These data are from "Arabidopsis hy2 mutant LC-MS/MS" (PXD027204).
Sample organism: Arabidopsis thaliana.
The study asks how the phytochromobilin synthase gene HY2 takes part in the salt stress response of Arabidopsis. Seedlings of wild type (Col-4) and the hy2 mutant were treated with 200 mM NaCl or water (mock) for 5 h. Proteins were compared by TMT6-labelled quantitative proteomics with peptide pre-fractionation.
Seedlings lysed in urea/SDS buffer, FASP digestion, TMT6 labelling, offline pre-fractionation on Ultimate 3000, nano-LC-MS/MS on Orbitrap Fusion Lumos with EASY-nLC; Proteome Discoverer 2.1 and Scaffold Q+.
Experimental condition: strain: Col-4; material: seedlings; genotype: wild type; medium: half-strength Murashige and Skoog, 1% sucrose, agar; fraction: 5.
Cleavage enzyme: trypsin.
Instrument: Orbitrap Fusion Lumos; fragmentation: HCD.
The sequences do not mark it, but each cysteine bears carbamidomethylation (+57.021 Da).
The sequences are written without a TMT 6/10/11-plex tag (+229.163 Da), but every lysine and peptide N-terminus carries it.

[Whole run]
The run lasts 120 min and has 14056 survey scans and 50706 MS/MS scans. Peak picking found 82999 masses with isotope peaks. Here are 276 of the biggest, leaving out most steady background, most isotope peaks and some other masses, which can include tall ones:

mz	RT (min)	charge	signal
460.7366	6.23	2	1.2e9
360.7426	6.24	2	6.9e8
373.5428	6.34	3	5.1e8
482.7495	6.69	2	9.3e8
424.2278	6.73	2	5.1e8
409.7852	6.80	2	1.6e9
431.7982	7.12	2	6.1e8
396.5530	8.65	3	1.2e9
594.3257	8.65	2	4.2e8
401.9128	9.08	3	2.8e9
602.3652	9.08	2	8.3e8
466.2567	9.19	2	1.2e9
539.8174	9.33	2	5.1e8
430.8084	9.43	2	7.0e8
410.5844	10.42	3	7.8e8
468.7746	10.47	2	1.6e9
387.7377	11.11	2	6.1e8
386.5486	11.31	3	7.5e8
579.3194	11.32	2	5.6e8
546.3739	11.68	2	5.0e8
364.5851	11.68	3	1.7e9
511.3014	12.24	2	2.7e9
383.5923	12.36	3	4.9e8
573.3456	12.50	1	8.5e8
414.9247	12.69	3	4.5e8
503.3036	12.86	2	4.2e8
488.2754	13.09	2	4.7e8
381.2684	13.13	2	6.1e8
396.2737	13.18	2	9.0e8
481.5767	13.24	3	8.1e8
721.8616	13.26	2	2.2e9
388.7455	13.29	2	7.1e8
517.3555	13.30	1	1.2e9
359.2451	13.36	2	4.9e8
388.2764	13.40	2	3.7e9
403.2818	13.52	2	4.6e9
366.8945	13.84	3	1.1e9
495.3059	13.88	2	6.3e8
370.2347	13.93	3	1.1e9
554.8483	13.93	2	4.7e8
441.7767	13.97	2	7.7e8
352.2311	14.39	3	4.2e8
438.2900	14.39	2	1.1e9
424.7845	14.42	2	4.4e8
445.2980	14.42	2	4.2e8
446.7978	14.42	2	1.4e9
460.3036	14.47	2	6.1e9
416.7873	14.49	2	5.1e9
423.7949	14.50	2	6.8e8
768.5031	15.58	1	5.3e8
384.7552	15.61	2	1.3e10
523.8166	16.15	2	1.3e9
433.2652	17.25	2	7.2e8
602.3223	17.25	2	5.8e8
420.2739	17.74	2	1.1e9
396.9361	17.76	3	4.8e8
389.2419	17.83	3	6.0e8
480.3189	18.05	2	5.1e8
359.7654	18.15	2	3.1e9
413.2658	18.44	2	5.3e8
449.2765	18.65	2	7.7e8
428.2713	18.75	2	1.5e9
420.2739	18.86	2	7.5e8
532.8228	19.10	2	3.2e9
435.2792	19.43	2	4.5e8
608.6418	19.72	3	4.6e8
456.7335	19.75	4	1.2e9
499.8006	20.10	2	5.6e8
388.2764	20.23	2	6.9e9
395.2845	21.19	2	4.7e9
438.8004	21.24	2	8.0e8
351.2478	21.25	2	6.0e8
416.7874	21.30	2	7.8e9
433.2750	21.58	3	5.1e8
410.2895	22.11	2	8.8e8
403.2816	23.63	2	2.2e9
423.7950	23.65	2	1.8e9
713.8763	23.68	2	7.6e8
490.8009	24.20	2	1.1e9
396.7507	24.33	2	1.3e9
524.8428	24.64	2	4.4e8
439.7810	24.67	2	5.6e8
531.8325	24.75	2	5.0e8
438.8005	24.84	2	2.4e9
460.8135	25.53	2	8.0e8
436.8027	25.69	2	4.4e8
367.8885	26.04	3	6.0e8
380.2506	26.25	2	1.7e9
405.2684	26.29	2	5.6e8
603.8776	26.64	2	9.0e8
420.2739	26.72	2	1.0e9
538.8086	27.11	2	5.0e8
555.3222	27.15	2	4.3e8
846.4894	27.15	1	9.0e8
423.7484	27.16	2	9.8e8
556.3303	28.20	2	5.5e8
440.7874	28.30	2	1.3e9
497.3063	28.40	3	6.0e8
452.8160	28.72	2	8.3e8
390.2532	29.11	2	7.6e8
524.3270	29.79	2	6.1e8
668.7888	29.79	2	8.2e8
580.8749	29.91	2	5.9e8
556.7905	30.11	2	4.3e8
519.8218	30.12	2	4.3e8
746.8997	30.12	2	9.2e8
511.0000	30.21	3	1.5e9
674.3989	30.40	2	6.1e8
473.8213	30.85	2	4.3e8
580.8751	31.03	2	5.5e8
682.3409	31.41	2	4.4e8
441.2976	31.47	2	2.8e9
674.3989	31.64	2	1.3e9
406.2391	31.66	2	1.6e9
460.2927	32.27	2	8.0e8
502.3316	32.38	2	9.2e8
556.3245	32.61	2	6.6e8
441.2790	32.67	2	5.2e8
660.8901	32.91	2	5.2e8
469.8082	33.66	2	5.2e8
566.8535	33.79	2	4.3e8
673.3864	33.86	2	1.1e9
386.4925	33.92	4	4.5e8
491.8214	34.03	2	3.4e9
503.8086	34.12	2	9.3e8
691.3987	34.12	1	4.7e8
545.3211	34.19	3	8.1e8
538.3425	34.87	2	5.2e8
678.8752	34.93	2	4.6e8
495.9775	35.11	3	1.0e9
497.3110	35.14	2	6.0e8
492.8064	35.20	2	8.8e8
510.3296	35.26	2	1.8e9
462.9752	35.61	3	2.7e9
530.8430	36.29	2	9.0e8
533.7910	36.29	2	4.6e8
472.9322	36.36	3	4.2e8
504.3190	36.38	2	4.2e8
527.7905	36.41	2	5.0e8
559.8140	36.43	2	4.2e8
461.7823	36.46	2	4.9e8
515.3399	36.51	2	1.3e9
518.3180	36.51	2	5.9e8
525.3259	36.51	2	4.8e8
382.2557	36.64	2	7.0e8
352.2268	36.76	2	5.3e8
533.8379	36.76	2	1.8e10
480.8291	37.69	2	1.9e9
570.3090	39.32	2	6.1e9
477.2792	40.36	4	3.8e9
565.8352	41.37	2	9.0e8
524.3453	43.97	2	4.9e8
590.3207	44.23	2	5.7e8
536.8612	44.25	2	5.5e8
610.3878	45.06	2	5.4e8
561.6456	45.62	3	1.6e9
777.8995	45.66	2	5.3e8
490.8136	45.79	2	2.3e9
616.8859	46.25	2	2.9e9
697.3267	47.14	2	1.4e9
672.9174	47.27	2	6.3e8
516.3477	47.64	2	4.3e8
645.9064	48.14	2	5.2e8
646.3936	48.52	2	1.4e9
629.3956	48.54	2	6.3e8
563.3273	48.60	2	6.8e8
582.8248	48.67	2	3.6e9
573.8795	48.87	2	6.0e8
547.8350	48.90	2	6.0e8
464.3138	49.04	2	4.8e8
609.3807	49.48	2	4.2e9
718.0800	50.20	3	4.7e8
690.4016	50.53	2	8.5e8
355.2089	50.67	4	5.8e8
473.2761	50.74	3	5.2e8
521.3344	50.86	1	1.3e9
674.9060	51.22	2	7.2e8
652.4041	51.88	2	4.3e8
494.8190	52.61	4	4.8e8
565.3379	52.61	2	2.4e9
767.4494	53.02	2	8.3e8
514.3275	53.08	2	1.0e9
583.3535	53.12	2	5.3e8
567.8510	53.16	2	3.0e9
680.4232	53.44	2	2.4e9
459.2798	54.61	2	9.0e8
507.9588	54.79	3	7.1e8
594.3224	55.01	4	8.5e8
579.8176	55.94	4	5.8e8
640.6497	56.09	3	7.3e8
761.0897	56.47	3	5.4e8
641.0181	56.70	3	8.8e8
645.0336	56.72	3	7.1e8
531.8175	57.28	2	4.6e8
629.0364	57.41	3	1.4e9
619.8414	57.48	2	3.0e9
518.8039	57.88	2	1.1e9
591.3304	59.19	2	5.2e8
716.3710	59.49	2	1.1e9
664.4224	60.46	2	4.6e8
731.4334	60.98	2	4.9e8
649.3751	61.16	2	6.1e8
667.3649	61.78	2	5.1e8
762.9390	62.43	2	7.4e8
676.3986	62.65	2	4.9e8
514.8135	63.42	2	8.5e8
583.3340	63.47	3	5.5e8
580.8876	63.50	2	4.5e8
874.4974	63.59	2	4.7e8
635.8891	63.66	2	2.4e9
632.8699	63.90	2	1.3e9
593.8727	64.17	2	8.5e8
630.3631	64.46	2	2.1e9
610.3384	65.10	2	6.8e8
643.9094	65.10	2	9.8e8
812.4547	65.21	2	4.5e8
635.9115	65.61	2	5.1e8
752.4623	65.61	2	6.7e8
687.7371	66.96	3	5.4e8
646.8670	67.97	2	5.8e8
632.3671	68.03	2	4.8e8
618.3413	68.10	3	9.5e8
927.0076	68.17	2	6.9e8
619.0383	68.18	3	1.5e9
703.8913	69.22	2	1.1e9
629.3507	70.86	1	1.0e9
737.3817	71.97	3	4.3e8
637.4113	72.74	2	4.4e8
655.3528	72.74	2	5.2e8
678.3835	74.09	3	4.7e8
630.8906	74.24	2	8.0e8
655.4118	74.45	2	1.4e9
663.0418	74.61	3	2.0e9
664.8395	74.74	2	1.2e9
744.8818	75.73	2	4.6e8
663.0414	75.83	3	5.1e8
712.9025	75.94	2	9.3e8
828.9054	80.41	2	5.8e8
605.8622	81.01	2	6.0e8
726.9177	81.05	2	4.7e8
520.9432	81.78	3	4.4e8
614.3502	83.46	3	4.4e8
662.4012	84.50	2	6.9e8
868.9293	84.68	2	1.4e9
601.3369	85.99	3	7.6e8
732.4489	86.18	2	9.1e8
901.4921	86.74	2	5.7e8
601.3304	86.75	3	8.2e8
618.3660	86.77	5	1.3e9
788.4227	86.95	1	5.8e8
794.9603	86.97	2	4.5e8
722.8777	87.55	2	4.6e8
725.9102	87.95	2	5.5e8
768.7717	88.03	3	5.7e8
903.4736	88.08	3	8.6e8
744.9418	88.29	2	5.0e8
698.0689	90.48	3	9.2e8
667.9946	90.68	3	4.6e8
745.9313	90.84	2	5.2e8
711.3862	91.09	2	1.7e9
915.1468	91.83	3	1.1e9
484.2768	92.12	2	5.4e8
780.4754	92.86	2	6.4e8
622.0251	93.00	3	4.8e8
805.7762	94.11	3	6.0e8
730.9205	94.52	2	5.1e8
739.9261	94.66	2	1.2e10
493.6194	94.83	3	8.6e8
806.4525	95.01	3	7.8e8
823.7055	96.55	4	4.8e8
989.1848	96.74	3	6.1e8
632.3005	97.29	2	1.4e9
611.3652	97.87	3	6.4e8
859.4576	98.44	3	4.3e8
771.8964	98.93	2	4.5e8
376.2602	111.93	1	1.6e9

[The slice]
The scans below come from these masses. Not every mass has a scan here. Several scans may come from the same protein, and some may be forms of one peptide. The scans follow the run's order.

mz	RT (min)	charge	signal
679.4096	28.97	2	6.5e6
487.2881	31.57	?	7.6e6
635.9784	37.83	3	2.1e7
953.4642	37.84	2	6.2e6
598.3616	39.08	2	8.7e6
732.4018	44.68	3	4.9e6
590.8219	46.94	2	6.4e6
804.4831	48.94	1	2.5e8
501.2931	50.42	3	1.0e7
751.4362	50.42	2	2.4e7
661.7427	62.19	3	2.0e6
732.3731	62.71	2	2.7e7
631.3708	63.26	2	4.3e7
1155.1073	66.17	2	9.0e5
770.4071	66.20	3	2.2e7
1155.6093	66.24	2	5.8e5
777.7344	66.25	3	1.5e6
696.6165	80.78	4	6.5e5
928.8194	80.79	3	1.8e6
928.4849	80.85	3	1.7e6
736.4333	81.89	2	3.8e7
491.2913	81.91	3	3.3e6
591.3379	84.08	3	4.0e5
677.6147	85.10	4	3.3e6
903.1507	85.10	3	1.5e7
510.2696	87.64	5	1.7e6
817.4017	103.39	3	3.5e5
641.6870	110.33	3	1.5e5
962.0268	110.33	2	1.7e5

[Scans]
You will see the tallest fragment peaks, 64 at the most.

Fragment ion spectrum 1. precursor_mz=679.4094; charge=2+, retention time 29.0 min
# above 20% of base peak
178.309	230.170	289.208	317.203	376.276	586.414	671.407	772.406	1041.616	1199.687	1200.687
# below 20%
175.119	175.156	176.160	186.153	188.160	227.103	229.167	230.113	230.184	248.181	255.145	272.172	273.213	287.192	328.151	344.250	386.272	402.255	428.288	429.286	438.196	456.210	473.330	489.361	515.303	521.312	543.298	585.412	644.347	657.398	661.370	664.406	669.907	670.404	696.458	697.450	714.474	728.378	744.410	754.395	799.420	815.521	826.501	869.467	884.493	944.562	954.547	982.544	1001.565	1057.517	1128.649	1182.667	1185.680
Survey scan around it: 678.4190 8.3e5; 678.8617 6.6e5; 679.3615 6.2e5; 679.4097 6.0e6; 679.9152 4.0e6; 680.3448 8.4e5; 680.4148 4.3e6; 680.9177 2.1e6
Best candidate: SPETQPIK (0.99)
Ions assigned:
mz,ion
227.103,internal-PE
230.113,internal-TQ
230.170,cleaved tag
289.208,a1
317.203,b1
328.151,internal-PET
376.276,y1
456.210,internal-PETQ
489.361,y2
515.303,a3
521.312,y7++
543.298,b3
586.414,y3
644.347,b4
670.404,prec-H2O++
696.458,y4-H2O
697.450,y4-NH3
714.474,y4
744.410,a5
754.395,b5-H2O
772.406,b5
815.521,y5
869.467,b6
944.562,y6
954.547,a7
982.544,b7
1041.616,y7

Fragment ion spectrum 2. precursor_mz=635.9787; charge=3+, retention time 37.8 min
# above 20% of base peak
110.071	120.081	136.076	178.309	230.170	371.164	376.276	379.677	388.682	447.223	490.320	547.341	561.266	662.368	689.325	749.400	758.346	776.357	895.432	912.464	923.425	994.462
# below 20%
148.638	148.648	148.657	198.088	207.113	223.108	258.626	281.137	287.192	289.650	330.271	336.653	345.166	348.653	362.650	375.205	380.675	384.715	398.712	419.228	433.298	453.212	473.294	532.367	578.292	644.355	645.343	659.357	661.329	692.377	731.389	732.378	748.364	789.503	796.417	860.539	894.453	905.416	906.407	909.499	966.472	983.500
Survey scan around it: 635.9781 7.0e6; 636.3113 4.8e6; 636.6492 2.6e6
Best candidate: GCNQSFAYSN[Deamidated]GNK (0.99)
Ions assigned:
mz,ion
120.081,immonium F
136.076,immonium Y
230.170,cleaved tag
287.192,b1
375.205,y5++
376.276,y1
419.228,a2
447.223,b2
473.294,y2-NH3
490.320,y2
547.341,y3
561.266,b3
644.355,y4-H2O
645.343,y4-NH3
661.329,a4
662.368,y4
689.325,b4
731.389,y5-H2O
732.378,y5-NH3
748.364,a5
749.400,y5
758.346,b5-H2O
776.357,b5
894.453,y6-H2O
895.432,y6-NH3
905.416,b6-H2O
906.407,b6-NH3
912.464,y6
923.425,b6
966.472,y7-NH3
983.500,y7
994.462,b7

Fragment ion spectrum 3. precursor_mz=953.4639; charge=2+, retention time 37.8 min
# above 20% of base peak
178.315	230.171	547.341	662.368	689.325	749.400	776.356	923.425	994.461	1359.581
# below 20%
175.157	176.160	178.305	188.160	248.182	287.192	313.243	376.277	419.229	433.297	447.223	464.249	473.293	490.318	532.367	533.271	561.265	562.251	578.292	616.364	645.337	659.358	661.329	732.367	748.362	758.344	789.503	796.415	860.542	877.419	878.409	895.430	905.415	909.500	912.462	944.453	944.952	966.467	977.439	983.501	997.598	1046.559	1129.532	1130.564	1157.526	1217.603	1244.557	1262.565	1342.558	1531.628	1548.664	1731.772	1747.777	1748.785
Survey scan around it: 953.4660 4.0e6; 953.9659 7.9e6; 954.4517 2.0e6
Same neutral mass as scan 2, in a different charge state and at about the same time. Recurring here: that scan's b7, y1, y2, y3, y4, y5, y6 and y7.
Best candidate: GCNQSFAYSN[Deamidated]GNK (0.99)
Ions assigned:
mz,ion
230.171,cleaved tag
287.192,b1
376.277,y1
419.229,a2
447.223,b2
473.293,y2-NH3
490.318,y2
533.271,a3
547.341,y3
561.265,b3
645.337,y4-NH3
661.329,a4
662.368,y4
689.325,b4
732.367,y5-NH3
748.362,a5
749.400,y5
758.344,b5-H2O
776.356,b5
895.430,y6-NH3
905.415,b6-H2O
912.462,y6
923.425,b6
944.453,prec-H2O++
944.952,prec-NH3++
966.467,y7-NH3
977.439,b7-NH3
983.501,y7
994.461,b7
1129.532,a8
1130.564,y8
1157.526,b8
1217.603,y9
1244.557,b9
1342.558,b10-NH3
1359.581,b10

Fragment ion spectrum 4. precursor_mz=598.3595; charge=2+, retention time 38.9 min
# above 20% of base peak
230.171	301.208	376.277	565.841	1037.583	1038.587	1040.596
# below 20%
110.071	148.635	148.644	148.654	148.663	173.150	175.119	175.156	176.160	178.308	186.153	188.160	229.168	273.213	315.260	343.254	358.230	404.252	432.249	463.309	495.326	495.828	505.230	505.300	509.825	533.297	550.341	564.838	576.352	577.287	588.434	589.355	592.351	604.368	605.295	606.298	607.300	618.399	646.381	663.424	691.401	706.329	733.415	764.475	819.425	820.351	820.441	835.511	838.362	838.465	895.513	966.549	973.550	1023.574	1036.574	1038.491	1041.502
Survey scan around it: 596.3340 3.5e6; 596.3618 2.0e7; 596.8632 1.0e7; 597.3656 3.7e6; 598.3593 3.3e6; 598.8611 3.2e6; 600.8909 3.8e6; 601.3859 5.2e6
Best candidate: AMTLSSK (0.99)
Ions assigned:
mz,ion
230.171,cleaved tag
273.213,a1
301.208,b1
376.277,y1
404.252,a2
432.249,b2
463.309,y2
505.300,a3
533.297,b3
550.341,y3
589.355,prec-H2O++
646.381,b4
663.424,y4
733.415,b5
764.475,y5
820.441,b6
895.513,y6

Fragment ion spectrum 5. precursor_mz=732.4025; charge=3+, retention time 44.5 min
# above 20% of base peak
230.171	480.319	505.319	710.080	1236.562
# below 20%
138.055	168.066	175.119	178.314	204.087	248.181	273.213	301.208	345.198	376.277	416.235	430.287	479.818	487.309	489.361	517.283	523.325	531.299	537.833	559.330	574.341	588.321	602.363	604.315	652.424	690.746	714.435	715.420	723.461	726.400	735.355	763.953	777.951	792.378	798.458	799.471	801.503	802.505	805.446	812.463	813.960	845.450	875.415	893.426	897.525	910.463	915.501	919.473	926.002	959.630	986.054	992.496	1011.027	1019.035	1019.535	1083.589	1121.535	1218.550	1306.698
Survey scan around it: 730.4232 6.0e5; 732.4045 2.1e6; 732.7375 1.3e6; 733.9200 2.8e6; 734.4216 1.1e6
Best candidate: DATSMGTVEDPKEK (0.99)
Ions assigned:
mz,ion
230.171,cleaved tag
345.198,b1
376.277,y1
416.235,b2
480.319,y4++
487.309,y2-H2O
505.319,y2
517.283,b3
537.833,y5++
604.315,b4
726.400,prec-H2O+++
735.355,b5
792.378,b6
875.415,b7-H2O
893.426,b7
910.463,b13++
926.002,y13++
959.630,y4
992.496,b8
1121.535,b9
1218.550,b10-H2O
1236.562,b10

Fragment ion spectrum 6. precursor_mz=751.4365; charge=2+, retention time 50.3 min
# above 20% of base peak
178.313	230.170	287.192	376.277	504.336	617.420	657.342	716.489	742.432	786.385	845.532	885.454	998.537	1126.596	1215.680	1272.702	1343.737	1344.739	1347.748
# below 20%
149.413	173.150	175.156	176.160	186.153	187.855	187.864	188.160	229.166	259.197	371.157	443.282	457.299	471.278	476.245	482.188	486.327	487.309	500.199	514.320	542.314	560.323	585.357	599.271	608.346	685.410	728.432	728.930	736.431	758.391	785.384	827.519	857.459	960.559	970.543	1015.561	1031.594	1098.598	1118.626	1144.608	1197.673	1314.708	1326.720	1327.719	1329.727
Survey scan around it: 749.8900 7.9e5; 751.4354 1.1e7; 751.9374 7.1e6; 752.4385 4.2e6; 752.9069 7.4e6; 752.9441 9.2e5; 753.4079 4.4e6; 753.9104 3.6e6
Best candidate: GPSADEVLQK (0.99)
Ions assigned:
mz,ion
230.170,cleaved tag
259.197,a1
287.192,b1
371.157,internal-PSAD
376.277,y1
443.282,a3
471.278,b3
486.327,y2-H2O
487.309,y2-NH3
500.199,internal-PSADE
504.336,y2
514.320,a4
542.314,b4
599.271,internal-PSADEV
608.346,y9++
617.420,y3
657.342,b5
716.489,y4
742.432,prec-H2O++
758.391,a6
786.385,b6
827.519,y5-H2O
845.532,y5
857.459,a7
885.454,b7
960.559,y6
970.543,a8
998.537,b8
1031.594,y7
1098.598,a9
1118.626,y8
1126.596,b9
1197.673,y9-H2O
1215.680,y9

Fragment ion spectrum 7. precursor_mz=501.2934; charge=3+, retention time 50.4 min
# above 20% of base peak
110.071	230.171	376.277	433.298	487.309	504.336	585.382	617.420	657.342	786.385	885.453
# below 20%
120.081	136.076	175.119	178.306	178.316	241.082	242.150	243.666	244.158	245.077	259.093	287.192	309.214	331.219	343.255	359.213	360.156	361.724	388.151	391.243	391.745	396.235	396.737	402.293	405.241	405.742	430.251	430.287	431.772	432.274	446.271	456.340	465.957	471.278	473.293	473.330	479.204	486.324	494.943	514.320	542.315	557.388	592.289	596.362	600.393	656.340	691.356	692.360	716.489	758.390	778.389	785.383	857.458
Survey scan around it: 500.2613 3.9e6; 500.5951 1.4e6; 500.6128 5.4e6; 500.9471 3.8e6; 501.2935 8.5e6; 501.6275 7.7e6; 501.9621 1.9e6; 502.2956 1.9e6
Same neutral mass as scan 6, at another charge and at about the same time. Recurring here: scan 6's b4, b5, b6, b7, y1, y2, y3 and y4.
Best candidate: GPSADEVLQK (0.99)
Ions assigned:
mz,ion
230.171,cleaved tag
242.150,internal-LQ
244.158,y2-NH3++
245.077,internal-DE
287.192,b1
309.214,y3++
376.277,y1
471.278,b3
486.324,y2-H2O
487.309,y2-NH3
504.336,y2
514.320,a4
542.315,b4
600.393,y3-NH3
617.420,y3
657.342,b5
716.489,y4
758.390,a6
786.385,b6
857.458,a7
885.453,b7

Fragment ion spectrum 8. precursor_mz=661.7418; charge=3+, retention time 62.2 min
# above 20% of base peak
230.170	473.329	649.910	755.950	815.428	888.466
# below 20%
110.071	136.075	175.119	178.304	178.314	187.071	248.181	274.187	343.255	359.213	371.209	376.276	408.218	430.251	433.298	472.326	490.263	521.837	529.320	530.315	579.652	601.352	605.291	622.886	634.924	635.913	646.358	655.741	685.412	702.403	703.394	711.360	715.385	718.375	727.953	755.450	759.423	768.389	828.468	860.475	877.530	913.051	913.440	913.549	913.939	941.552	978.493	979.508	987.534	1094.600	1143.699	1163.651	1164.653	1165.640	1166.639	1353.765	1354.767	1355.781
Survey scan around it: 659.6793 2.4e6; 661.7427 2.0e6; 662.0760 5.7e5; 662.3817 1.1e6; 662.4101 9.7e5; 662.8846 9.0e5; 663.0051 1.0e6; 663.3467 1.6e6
Best candidate: EAVGEILKPDPK (0.99)
Ions assigned:
mz,ion
187.071,internal-GE
230.170,cleaved tag
359.213,b1
376.276,y1
430.251,b2
473.329,y2
521.837,y5++
529.320,b3
634.924,y7++
649.910,b8++
655.741,prec-H2O+++
685.412,y4
715.385,b5
727.953,y9++
755.950,b10++
828.468,b6
941.552,b7

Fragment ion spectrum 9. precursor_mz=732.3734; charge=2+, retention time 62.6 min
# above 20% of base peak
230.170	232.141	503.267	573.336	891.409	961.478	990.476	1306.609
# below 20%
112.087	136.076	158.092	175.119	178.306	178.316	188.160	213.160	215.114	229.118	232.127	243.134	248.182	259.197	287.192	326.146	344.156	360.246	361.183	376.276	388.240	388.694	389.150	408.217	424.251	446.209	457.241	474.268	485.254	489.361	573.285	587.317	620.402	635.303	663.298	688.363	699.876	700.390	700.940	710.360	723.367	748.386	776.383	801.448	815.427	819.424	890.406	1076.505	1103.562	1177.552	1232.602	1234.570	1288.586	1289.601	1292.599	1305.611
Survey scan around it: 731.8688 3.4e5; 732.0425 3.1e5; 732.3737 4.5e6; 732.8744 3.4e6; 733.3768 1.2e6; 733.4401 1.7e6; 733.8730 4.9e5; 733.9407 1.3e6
Best candidate: GTDCLDVLEGR (0.99)
Ions assigned:
mz,ion
112.087,immonium R-NH3
158.092,y1-NH3
175.119,y1
213.160,internal-VL
215.114,y2-NH3
229.118,internal-LD
230.170,cleaved tag
232.141,y2
243.134,internal-LE
259.197,a1
287.192,b1
344.156,y3-NH3
360.246,a2
361.183,y3
388.240,b2
389.150,internal-DCL
457.241,y4-NH3
474.268,y4
485.254,b3-H2O
503.267,b3
573.336,y5
635.303,a4
663.298,b4
688.363,y6
723.367,prec-H2O++
748.386,a5
776.383,b5
801.448,y7
891.409,b6
961.478,y8
990.476,b7
1076.505,y9
1103.562,b8
1177.552,y10
1232.602,b9

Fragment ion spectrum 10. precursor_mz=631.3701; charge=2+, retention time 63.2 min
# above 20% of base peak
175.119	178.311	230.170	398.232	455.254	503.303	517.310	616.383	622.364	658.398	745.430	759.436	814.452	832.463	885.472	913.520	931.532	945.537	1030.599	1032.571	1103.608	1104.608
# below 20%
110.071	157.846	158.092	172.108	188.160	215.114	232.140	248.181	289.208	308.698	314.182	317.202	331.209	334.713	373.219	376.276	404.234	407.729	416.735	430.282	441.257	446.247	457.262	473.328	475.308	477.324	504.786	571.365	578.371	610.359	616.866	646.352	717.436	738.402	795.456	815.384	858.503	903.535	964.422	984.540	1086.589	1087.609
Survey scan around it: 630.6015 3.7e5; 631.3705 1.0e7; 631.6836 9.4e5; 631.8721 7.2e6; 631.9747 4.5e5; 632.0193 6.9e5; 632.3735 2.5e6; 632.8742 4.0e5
Best candidate: SSVLESVVGR (0.99)
Ions assigned:
mz,ion
158.092,y1-NH3
175.119,y1
215.114,y2-NH3
230.170,cleaved tag
232.140,y2
289.208,a1
314.182,y3-NH3
317.202,b1
331.209,y3
404.234,b2
430.282,y4
475.308,a3
503.303,b3
517.310,y5
616.383,b4
622.364,prec-H2O++
646.352,y6
717.436,a5
745.430,b5
759.436,y7
814.452,b6-H2O
832.463,b6
858.503,y8
903.535,a7
913.520,b7-H2O
931.532,b7
945.537,y9
1030.599,b8
Looks chimeric with: VTIDHNVFCTTK/3 at m/z 631.68, with y1 376.276, y2 477.324, y3 578.371, b4 658.398, y4 738.402, b5 795.456, y5 885.472, y6 984.540

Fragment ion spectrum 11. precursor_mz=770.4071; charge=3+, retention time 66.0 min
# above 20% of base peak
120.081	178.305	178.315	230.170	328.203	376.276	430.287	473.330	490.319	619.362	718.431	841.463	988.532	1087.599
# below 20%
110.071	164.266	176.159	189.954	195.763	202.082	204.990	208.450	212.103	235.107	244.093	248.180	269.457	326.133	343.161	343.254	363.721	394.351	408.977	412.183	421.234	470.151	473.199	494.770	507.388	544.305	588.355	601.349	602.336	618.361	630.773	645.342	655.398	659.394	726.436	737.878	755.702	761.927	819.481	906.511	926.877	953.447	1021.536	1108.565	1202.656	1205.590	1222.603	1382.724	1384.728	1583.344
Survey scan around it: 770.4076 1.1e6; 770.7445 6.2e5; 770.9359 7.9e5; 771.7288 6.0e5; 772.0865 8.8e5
Best candidate: ISPQADFVNSDSTVENK (0.99)
Ions assigned:
mz,ion
120.081,immonium F
202.082,internal-NS
230.170,cleaved tag
244.093,internal-EN
343.161,internal-VEN
343.254,b1
376.276,y1
412.183,internal-PQAD
430.287,b2
490.319,y2
601.349,y3-H2O
602.336,y3-NH3
619.362,y3
655.398,b4
718.431,y4
726.436,b5
819.481,y5
841.463,b6
906.511,y6
988.532,b7
1021.536,y7
1087.599,b8
1108.565,y8
1205.590,y9-NH3
1222.603,y9

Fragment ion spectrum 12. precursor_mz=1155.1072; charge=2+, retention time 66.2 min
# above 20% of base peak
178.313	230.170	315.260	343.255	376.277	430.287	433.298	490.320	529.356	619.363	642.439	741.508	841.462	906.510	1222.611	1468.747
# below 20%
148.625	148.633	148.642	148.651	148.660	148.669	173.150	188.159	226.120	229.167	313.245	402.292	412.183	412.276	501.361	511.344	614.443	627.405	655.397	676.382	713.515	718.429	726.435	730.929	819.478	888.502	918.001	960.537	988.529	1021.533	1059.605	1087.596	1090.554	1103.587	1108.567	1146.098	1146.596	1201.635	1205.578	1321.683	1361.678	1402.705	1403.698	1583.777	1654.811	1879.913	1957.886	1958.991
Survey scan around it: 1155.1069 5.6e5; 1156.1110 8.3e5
The same neutral mass as scan 11, in a different charge state and at about the same time. Shared peaks include that scan's y2, y3, y4, y5, y6, y7, y8 and y9.
Best candidate: ISPQADFVNSDSTVENK (0.99)
Ions assigned:
mz,ion
226.120,internal-PQ
230.170,cleaved tag
315.260,a1
343.255,b1
376.277,y1
402.292,a2
412.183,internal-PQAD
412.276,b2-H2O
430.287,b2
490.320,y2
619.363,y3
627.405,a4
655.397,b4
718.429,y4
726.435,b5
819.478,y5
841.462,b6
888.502,y6-H2O
906.510,y6
960.537,a7
988.529,b7
1021.533,y7
1059.605,a8
1087.596,b8
1090.554,y8-H2O
1108.567,y8
1146.098,prec-H2O++
1146.596,prec-NH3++
1201.635,b9
1205.578,y9-NH3
1222.611,y9
1321.683,y10
1403.698,b11
1468.747,y11
1583.777,y12
1654.811,y13
1879.913,y15

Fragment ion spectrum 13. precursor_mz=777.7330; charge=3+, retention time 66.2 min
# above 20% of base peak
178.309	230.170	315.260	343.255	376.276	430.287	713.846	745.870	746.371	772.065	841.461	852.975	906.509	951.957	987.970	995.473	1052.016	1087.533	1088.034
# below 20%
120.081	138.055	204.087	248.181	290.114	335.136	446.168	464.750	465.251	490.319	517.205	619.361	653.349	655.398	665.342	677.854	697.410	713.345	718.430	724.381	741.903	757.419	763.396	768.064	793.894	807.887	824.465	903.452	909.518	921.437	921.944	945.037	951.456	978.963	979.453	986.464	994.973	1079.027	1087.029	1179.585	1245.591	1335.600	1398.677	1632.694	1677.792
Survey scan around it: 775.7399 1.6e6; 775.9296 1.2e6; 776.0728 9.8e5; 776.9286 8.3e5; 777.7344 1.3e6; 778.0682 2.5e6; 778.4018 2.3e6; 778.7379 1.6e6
Compared with scan 12, the neutral mass is about 21.98 Da heavier. Shared peaks include scan 12's b2, b4, b6, y1, y2, y3, y4 and y6.
Best candidate: ISPQADFVNSDSTVENK plus a sodium ion in place of a proton (+21.982 Da), site not determined (0.90)
Ions assigned:
mz,ion
120.081,immonium F
230.170,cleaved tag
315.260,a1
343.255,b1
376.276,y1
430.287,b2
490.319,y2
619.361,y3
655.398,b4
718.430,y4
745.870,y11++
772.065,prec-NH3+++
841.461,b6
906.509,y6
951.456,y15++
986.464,y16-NH3++
994.973,y16++

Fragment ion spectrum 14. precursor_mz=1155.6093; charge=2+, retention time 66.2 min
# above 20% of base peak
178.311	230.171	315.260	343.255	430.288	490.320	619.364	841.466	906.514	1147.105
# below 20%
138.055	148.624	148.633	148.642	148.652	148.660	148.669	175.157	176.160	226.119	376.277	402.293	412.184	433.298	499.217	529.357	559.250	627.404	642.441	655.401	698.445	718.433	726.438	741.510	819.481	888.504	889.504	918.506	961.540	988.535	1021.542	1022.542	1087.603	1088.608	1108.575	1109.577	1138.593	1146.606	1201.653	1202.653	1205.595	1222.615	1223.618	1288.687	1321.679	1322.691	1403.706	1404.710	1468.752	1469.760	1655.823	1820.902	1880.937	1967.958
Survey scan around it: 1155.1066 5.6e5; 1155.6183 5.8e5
Best candidate: ISPQADFVNSDSTVENK with an M+1 precursor (0.99)
Ions assigned:
mz,ion
226.119,internal-PQ
230.171,cleaved tag
315.260,a1
343.255,b1
376.277,y1
402.293,a2
412.184,internal-PQAD
430.288,b2
490.320,y2
559.250,internal-PQADF
619.364,y3
627.404,a4
655.401,b4
698.445,a5
718.433,y4
726.438,b5
819.481,y5
841.466,b6
888.504,y6-H2O
889.504,y6-H2O M+1
906.514,y6
988.535,b7
1021.542,y7
1022.542,y7 M+1
1087.603,b8
1088.608,b8 M+1
1108.575,y8
1109.577,y8 M+1
1146.606,prec-NH3++
1147.105,prec-NH3++ M+1
1201.653,b9
1202.653,b9 M+1
1205.595,y9-NH3
1222.615,y9
1223.618,y9 M+1
1288.687,b10
1321.679,y10
1322.691,y10 M+1
1403.706,b11
1404.710,b11 M+1
1468.752,y11
1469.760,y11 M+1

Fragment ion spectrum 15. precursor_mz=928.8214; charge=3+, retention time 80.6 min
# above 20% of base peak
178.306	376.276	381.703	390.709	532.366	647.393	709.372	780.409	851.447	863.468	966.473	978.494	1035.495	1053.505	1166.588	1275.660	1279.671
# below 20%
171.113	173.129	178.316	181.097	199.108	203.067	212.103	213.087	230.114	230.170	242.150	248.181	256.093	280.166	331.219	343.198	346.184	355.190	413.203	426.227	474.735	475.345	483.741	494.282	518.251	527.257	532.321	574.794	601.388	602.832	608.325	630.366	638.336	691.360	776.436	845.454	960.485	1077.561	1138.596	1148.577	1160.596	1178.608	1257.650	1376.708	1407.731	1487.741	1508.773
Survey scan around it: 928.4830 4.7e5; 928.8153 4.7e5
Best candidate: TYNTAADSLLQTPTVDSEN[Deamidated]GVK with an M+1 precursor (0.90)
Ions assigned:
mz,ion
171.113,internal-TP-CO
181.097,internal-TP-H2O
199.108,internal-TP
203.067,internal-DS
212.103,internal-QT-H2O
230.114,internal-QT
230.170,cleaved tag
242.150,internal-LQ
331.219,b1
343.198,internal-LQT
376.276,y1
413.203,internal-PTVD
475.345,y2
494.282,b2
532.366,y3
608.325,b3
630.366,y4-NH3
638.336,y10++
647.393,y4
691.360,b4-H2O
709.372,b4
776.436,y5
780.409,b5
845.454,y6-H2O
851.447,b6
863.468,y6
960.485,y7-H2O
966.473,b7
978.494,y7
1035.495,b8-H2O
1053.505,b8
1077.561,y8
1138.596,a9
1148.577,b9-H2O
1160.596,y9-H2O
1166.588,b9
1178.608,y9
1257.650,y10-H2O
1275.660,y10
1279.671,b10
1376.708,y11
1407.731,b11
1487.741,y12-NH3
1508.773,b12

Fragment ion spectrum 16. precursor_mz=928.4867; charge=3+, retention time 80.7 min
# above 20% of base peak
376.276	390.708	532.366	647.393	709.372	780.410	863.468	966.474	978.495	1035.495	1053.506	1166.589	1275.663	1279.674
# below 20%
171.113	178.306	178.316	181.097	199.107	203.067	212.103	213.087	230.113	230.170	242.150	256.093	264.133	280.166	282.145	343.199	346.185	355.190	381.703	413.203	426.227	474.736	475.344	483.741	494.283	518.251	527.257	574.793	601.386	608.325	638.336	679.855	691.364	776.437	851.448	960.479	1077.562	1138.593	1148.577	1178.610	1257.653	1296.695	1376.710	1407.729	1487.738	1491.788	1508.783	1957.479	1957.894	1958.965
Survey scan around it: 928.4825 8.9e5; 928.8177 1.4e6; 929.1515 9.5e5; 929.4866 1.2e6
Best candidate: TYNTAADSLLQTPTVDSEN[Deamidated]GVK (0.99)
Ions assigned:
mz,ion
171.113,internal-TP-CO
181.097,internal-TP-H2O
199.107,internal-TP
203.067,internal-DS
212.103,internal-QT-H2O
230.113,internal-QT
230.170,cleaved tag
242.150,internal-LQ
343.199,internal-LQT
376.276,y1
413.203,internal-PTVD
475.344,y2
494.283,b2
532.366,y3
608.325,b3
638.336,y10++
647.393,y4
679.855,y11-H2O++
691.364,b4-H2O
709.372,b4
776.437,y5
780.410,b5
851.448,b6
863.468,y6
960.479,y7-H2O
966.474,b7
978.495,y7
1035.495,b8-H2O
1053.506,b8
1077.562,y8
1138.593,a9
1148.577,b9-H2O
1166.589,b9
1178.610,y9
1257.653,y10-H2O
1275.663,y10
1279.674,b10
1376.710,y11
1407.729,b11
1487.738,y12-NH3
1508.783,b12

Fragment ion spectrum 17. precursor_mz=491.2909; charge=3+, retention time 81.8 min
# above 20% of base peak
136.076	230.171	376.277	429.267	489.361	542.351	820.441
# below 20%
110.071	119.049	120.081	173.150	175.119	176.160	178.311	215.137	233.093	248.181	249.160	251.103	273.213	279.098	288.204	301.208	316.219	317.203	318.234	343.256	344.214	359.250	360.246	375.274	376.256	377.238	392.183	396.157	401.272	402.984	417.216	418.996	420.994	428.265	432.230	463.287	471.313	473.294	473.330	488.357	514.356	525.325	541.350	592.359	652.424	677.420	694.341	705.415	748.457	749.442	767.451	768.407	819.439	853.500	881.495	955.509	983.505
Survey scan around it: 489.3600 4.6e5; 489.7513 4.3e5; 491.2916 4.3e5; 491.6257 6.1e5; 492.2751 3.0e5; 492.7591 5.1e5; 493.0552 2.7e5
Best candidate: AQLYDYLK (0.99)
Ions assigned:
mz,ion
136.076,immonium Y
230.171,cleaved tag
251.103,internal-YD-CO
273.213,a1
279.098,internal-YD
301.208,b1
359.250,y1-NH3
376.277,y1
392.183,internal-LYD
401.272,a2
429.267,b2
489.361,y2
514.356,a3
525.325,b3-NH3
542.351,b3
652.424,y3
677.420,a4
705.415,b4
749.442,y4-H2O
767.451,y4
820.441,b5
955.509,a6
983.505,b6

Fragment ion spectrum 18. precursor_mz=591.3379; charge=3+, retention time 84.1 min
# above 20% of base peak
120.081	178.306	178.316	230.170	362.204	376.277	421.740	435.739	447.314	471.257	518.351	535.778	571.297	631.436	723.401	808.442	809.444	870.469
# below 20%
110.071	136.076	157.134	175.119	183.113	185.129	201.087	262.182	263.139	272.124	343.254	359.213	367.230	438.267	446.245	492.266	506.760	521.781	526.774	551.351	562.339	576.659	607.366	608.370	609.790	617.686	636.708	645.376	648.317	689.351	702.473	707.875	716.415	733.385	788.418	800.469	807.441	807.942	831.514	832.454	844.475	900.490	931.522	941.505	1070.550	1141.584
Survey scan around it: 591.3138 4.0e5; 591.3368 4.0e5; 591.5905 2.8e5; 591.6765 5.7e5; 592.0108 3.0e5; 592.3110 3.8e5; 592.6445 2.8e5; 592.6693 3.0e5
Best candidate: HAIGDFAEALAAK (0.90)
Ions assigned:
mz,ion
110.071,immonium H
120.081,immonium F
157.134,internal-AI-CO
185.129,internal-AI
201.087,internal-AE
230.170,cleaved tag
272.124,internal-AEA
362.204,b5++
367.230,b1
376.277,y1
435.739,b6++
438.267,b2
447.314,y2
471.257,b7++
518.351,y3
526.774,b8-H2O++
535.778,b8++
551.351,b3
571.297,b9++
608.370,b4
631.436,y4
702.473,y5
723.401,b5
831.514,y6
870.469,b6
941.505,b7
1070.550,b8
1141.584,b9

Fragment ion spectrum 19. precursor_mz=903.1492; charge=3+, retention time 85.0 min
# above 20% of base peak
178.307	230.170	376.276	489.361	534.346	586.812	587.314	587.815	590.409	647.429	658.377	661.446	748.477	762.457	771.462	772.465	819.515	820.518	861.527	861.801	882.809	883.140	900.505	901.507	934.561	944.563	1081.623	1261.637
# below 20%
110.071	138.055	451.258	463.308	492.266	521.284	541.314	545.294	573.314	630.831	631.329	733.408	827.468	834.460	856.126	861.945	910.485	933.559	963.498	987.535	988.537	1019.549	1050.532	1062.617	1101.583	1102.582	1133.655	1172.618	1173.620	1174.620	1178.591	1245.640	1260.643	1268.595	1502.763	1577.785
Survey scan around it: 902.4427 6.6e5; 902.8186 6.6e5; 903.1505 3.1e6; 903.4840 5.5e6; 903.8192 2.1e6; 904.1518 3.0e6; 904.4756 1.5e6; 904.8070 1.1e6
Best candidate: EWLLESNASSSAAAQNASATIK (0.99)
Ions assigned:
mz,ion
230.170,cleaved tag
376.276,y1
489.361,y2
545.294,b2
590.409,y3
658.377,b3
661.446,y4
748.477,y5
771.462,b4
819.515,y6
900.505,b5
933.559,y7
987.535,b6
1101.583,b7
1172.618,b8
1173.620,b8 M+1
1174.620,b8 M+2

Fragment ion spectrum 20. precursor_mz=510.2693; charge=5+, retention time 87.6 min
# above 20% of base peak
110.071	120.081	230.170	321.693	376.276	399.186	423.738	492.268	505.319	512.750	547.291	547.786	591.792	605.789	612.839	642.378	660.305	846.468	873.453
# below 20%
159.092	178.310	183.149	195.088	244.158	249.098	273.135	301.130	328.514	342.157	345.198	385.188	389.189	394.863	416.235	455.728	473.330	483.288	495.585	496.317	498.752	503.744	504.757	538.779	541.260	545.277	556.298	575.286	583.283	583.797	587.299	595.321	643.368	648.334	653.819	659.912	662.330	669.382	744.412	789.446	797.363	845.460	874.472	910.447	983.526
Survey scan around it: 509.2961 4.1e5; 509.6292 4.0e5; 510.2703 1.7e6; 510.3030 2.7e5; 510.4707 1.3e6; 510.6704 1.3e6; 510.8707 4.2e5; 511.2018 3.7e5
Best candidate: DAEDHINWLLQHGFHEK (0.99)
Ions assigned:
mz,ion
110.071,immonium H
120.081,immonium F
159.092,immonium W
195.088,internal-HG
230.170,cleaved tag
244.158,y2-H2O++
273.135,internal-NW-CO
301.130,internal-NW
321.693,y3++
328.514,y6+++
342.157,internal-HGF
345.198,b1
376.276,y1
399.186,b5++
416.235,b2
423.738,y5++
455.728,b6++
492.268,y6++
503.744,b7-H2O++
505.319,y2
512.750,b7++
545.277,b3
547.291,y7-H2O++
547.786,y7-NH3++
556.298,y7++
605.789,b8++
612.839,y8++
642.378,y3
653.819,b9-NH3++
660.305,b4
662.330,b9++
669.382,y9++
789.446,y4
797.363,b5
846.468,y5
910.447,b6
983.526,y6

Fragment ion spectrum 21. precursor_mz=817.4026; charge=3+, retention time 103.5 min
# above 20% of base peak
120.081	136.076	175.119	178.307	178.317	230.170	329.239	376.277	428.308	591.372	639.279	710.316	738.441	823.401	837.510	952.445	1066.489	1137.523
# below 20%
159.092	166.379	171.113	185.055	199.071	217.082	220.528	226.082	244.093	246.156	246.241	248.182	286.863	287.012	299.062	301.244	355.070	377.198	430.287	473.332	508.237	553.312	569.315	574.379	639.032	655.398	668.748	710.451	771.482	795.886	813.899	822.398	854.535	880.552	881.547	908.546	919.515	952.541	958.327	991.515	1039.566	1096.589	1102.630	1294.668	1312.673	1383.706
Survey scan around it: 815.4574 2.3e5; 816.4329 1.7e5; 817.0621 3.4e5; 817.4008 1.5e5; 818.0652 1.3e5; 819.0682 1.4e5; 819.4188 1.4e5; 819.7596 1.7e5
Best candidate: VVYFVN[Deamidated]SGSEANELAMMMAR with an M+1 precursor (0.90)
Ions assigned:
mz,ion
120.081,immonium F
136.076,immonium Y
175.119,y1
199.071,internal-SE-H2O
217.082,internal-SE
226.082,internal-NE-H2O
230.170,cleaved tag
244.093,internal-NE
246.156,y2
301.244,a1
329.239,b1
377.198,y3
428.308,b2
508.237,y4
591.372,b3
639.279,y5
710.316,y6
738.441,b4
823.401,y7
837.510,b5
952.445,y8
952.541,b6
1039.566,b7
1066.489,y9
1096.589,b8
1137.523,y10
1312.673,b10
1383.706,b11

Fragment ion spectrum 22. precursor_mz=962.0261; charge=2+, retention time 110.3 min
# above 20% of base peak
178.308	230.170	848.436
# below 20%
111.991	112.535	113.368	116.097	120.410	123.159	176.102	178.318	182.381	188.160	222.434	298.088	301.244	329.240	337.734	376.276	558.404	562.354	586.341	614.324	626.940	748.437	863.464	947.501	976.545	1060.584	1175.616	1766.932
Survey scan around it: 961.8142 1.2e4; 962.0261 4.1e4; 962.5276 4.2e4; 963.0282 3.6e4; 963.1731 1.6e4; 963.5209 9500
Best candidate: VQEFDVLDWWK (0.99)
Ions assigned:
mz,ion
230.170,cleaved tag
301.244,a1
329.240,b1
376.276,y1
562.354,y2
586.341,b3
748.437,y3
848.436,b5
863.464,y4
947.501,b6
976.545,y5
1060.584,b7
1175.616,b8

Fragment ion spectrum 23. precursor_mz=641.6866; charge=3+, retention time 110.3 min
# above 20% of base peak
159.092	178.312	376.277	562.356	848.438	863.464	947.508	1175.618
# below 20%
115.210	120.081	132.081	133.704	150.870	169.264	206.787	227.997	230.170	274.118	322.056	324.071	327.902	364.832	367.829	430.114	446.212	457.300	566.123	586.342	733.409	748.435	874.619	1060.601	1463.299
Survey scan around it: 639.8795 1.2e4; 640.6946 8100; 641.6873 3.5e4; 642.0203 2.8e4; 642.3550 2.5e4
Same neutral mass as scan 22, in a different charge state and at about the same time. The peaks in common include that scan's b5, b6, b7, b8, y1, y2, y3 and y4.
Best candidate: VQEFDVLDWWK (0.99)
Ions assigned:
mz,ion
120.081,immonium F
159.092,immonium W
230.170,cleaved tag
376.277,y1
457.300,b2
562.356,y2
586.342,b3
733.409,b4
748.435,y3
848.438,b5
863.464,y4
947.508,b6
1060.601,b7
1175.618,b8

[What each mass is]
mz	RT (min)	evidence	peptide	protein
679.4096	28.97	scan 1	SPETQPIK	HAT
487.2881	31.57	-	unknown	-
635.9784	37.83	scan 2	GCNQSFAYSN[Deamidated]GNK	HAT
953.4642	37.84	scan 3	GCNQSFAYSN[Deamidated]GNK	HAT
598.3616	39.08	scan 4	AMTLSSK	IQD32
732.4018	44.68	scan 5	DATSMGTVEDPKEK	IQD32
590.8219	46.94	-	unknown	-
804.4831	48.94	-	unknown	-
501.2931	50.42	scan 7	GPSADEVLQK	AGT2
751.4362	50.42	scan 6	GPSADEVLQK	AGT2
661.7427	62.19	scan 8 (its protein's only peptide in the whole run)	EAVGEILKPDPK	GH3.6 (rests on one peptide)
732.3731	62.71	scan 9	GTDCLDVLEGR	DRP1C
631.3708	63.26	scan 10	SSVLESVVGR	DRP1C
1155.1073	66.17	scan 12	ISPQADFVNSDSTVENK	IQD32
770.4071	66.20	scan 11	ISPQADFVNSDSTVENK	IQD32
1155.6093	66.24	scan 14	ISPQADFVNSDSTVENK with an M+1 precursor	IQD32
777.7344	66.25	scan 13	ISPQADFVNSDSTVENK and a sodium ion in place of a proton (+21.982 Da), position not fixed by the fragments	IQD32
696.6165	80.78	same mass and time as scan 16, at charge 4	TYNTAADSLLQTPTVDSEN[Deamidated]GVK	NOP5-1
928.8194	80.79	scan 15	TYNTAADSLLQTPTVDSEN[Deamidated]GVK with an M+1 precursor	NOP5-1
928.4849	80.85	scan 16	TYNTAADSLLQTPTVDSEN[Deamidated]GVK	NOP5-1
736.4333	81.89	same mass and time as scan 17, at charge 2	AQLYDYLK	NOP5-1 (or a close relative)
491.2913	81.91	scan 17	AQLYDYLK	NOP5-1 (or a close relative)
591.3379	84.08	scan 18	HAIGDFAEALAAK	AGT2
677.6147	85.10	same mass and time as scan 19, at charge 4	EWLLESNASSSAAAQNASATIK	HAT
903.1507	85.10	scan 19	EWLLESNASSSAAAQNASATIK	HAT
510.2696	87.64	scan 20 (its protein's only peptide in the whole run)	DAEDHINWLLQHGFHEK	VPS41 (rests on one peptide)
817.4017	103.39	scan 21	VVYFVN[Deamidated]SGSEANELAMMMAR with an M+1 precursor	AGT2
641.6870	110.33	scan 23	VQEFDVLDWWK	HAT
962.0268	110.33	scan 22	VQEFDVLDWWK	HAT

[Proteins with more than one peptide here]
- Scans 1, 2, 3, 19, 22 and 23: 4 peptides of Zinc finger BED domain-containing protein DAYSLEEPER (HAT, Q9M2N5). These scans cover residues 12-19, 90-102, 605-615 and 672-693 of its 696 residues.
- Scans 4, 5, 11, 12, 13 and 14: 3 peptides of Protein IQ-DOMAIN 32 (IQD32, Q9FXI5). These scans cover residues 368-384, 482-488 and 577-590 of its 794 residues.
- Scans 6, 7, 18 and 21: 3 peptides of Alanine--glyoxylate aminotransferase 2 homolog 1, mitochondrial (AGT2, Q940M2). These scans cover residues 53-62, 137-149 and 156-175 of its 476 residues.
- Scans 9 and 10: 2 peptides of Phragmoplastin DRP1C (DRP1C, Q8LF21). These scans cover residues 49-58 and 220-230 of its 614 residues.
- Scans 15, 16 and 17: 2 peptides of Probable nucleolar protein 5-1 (NOP5-1, O04658). These scans cover residues 267-274 and 434-455 of its 533 residues. 1 of the peptides could also come from a close relative.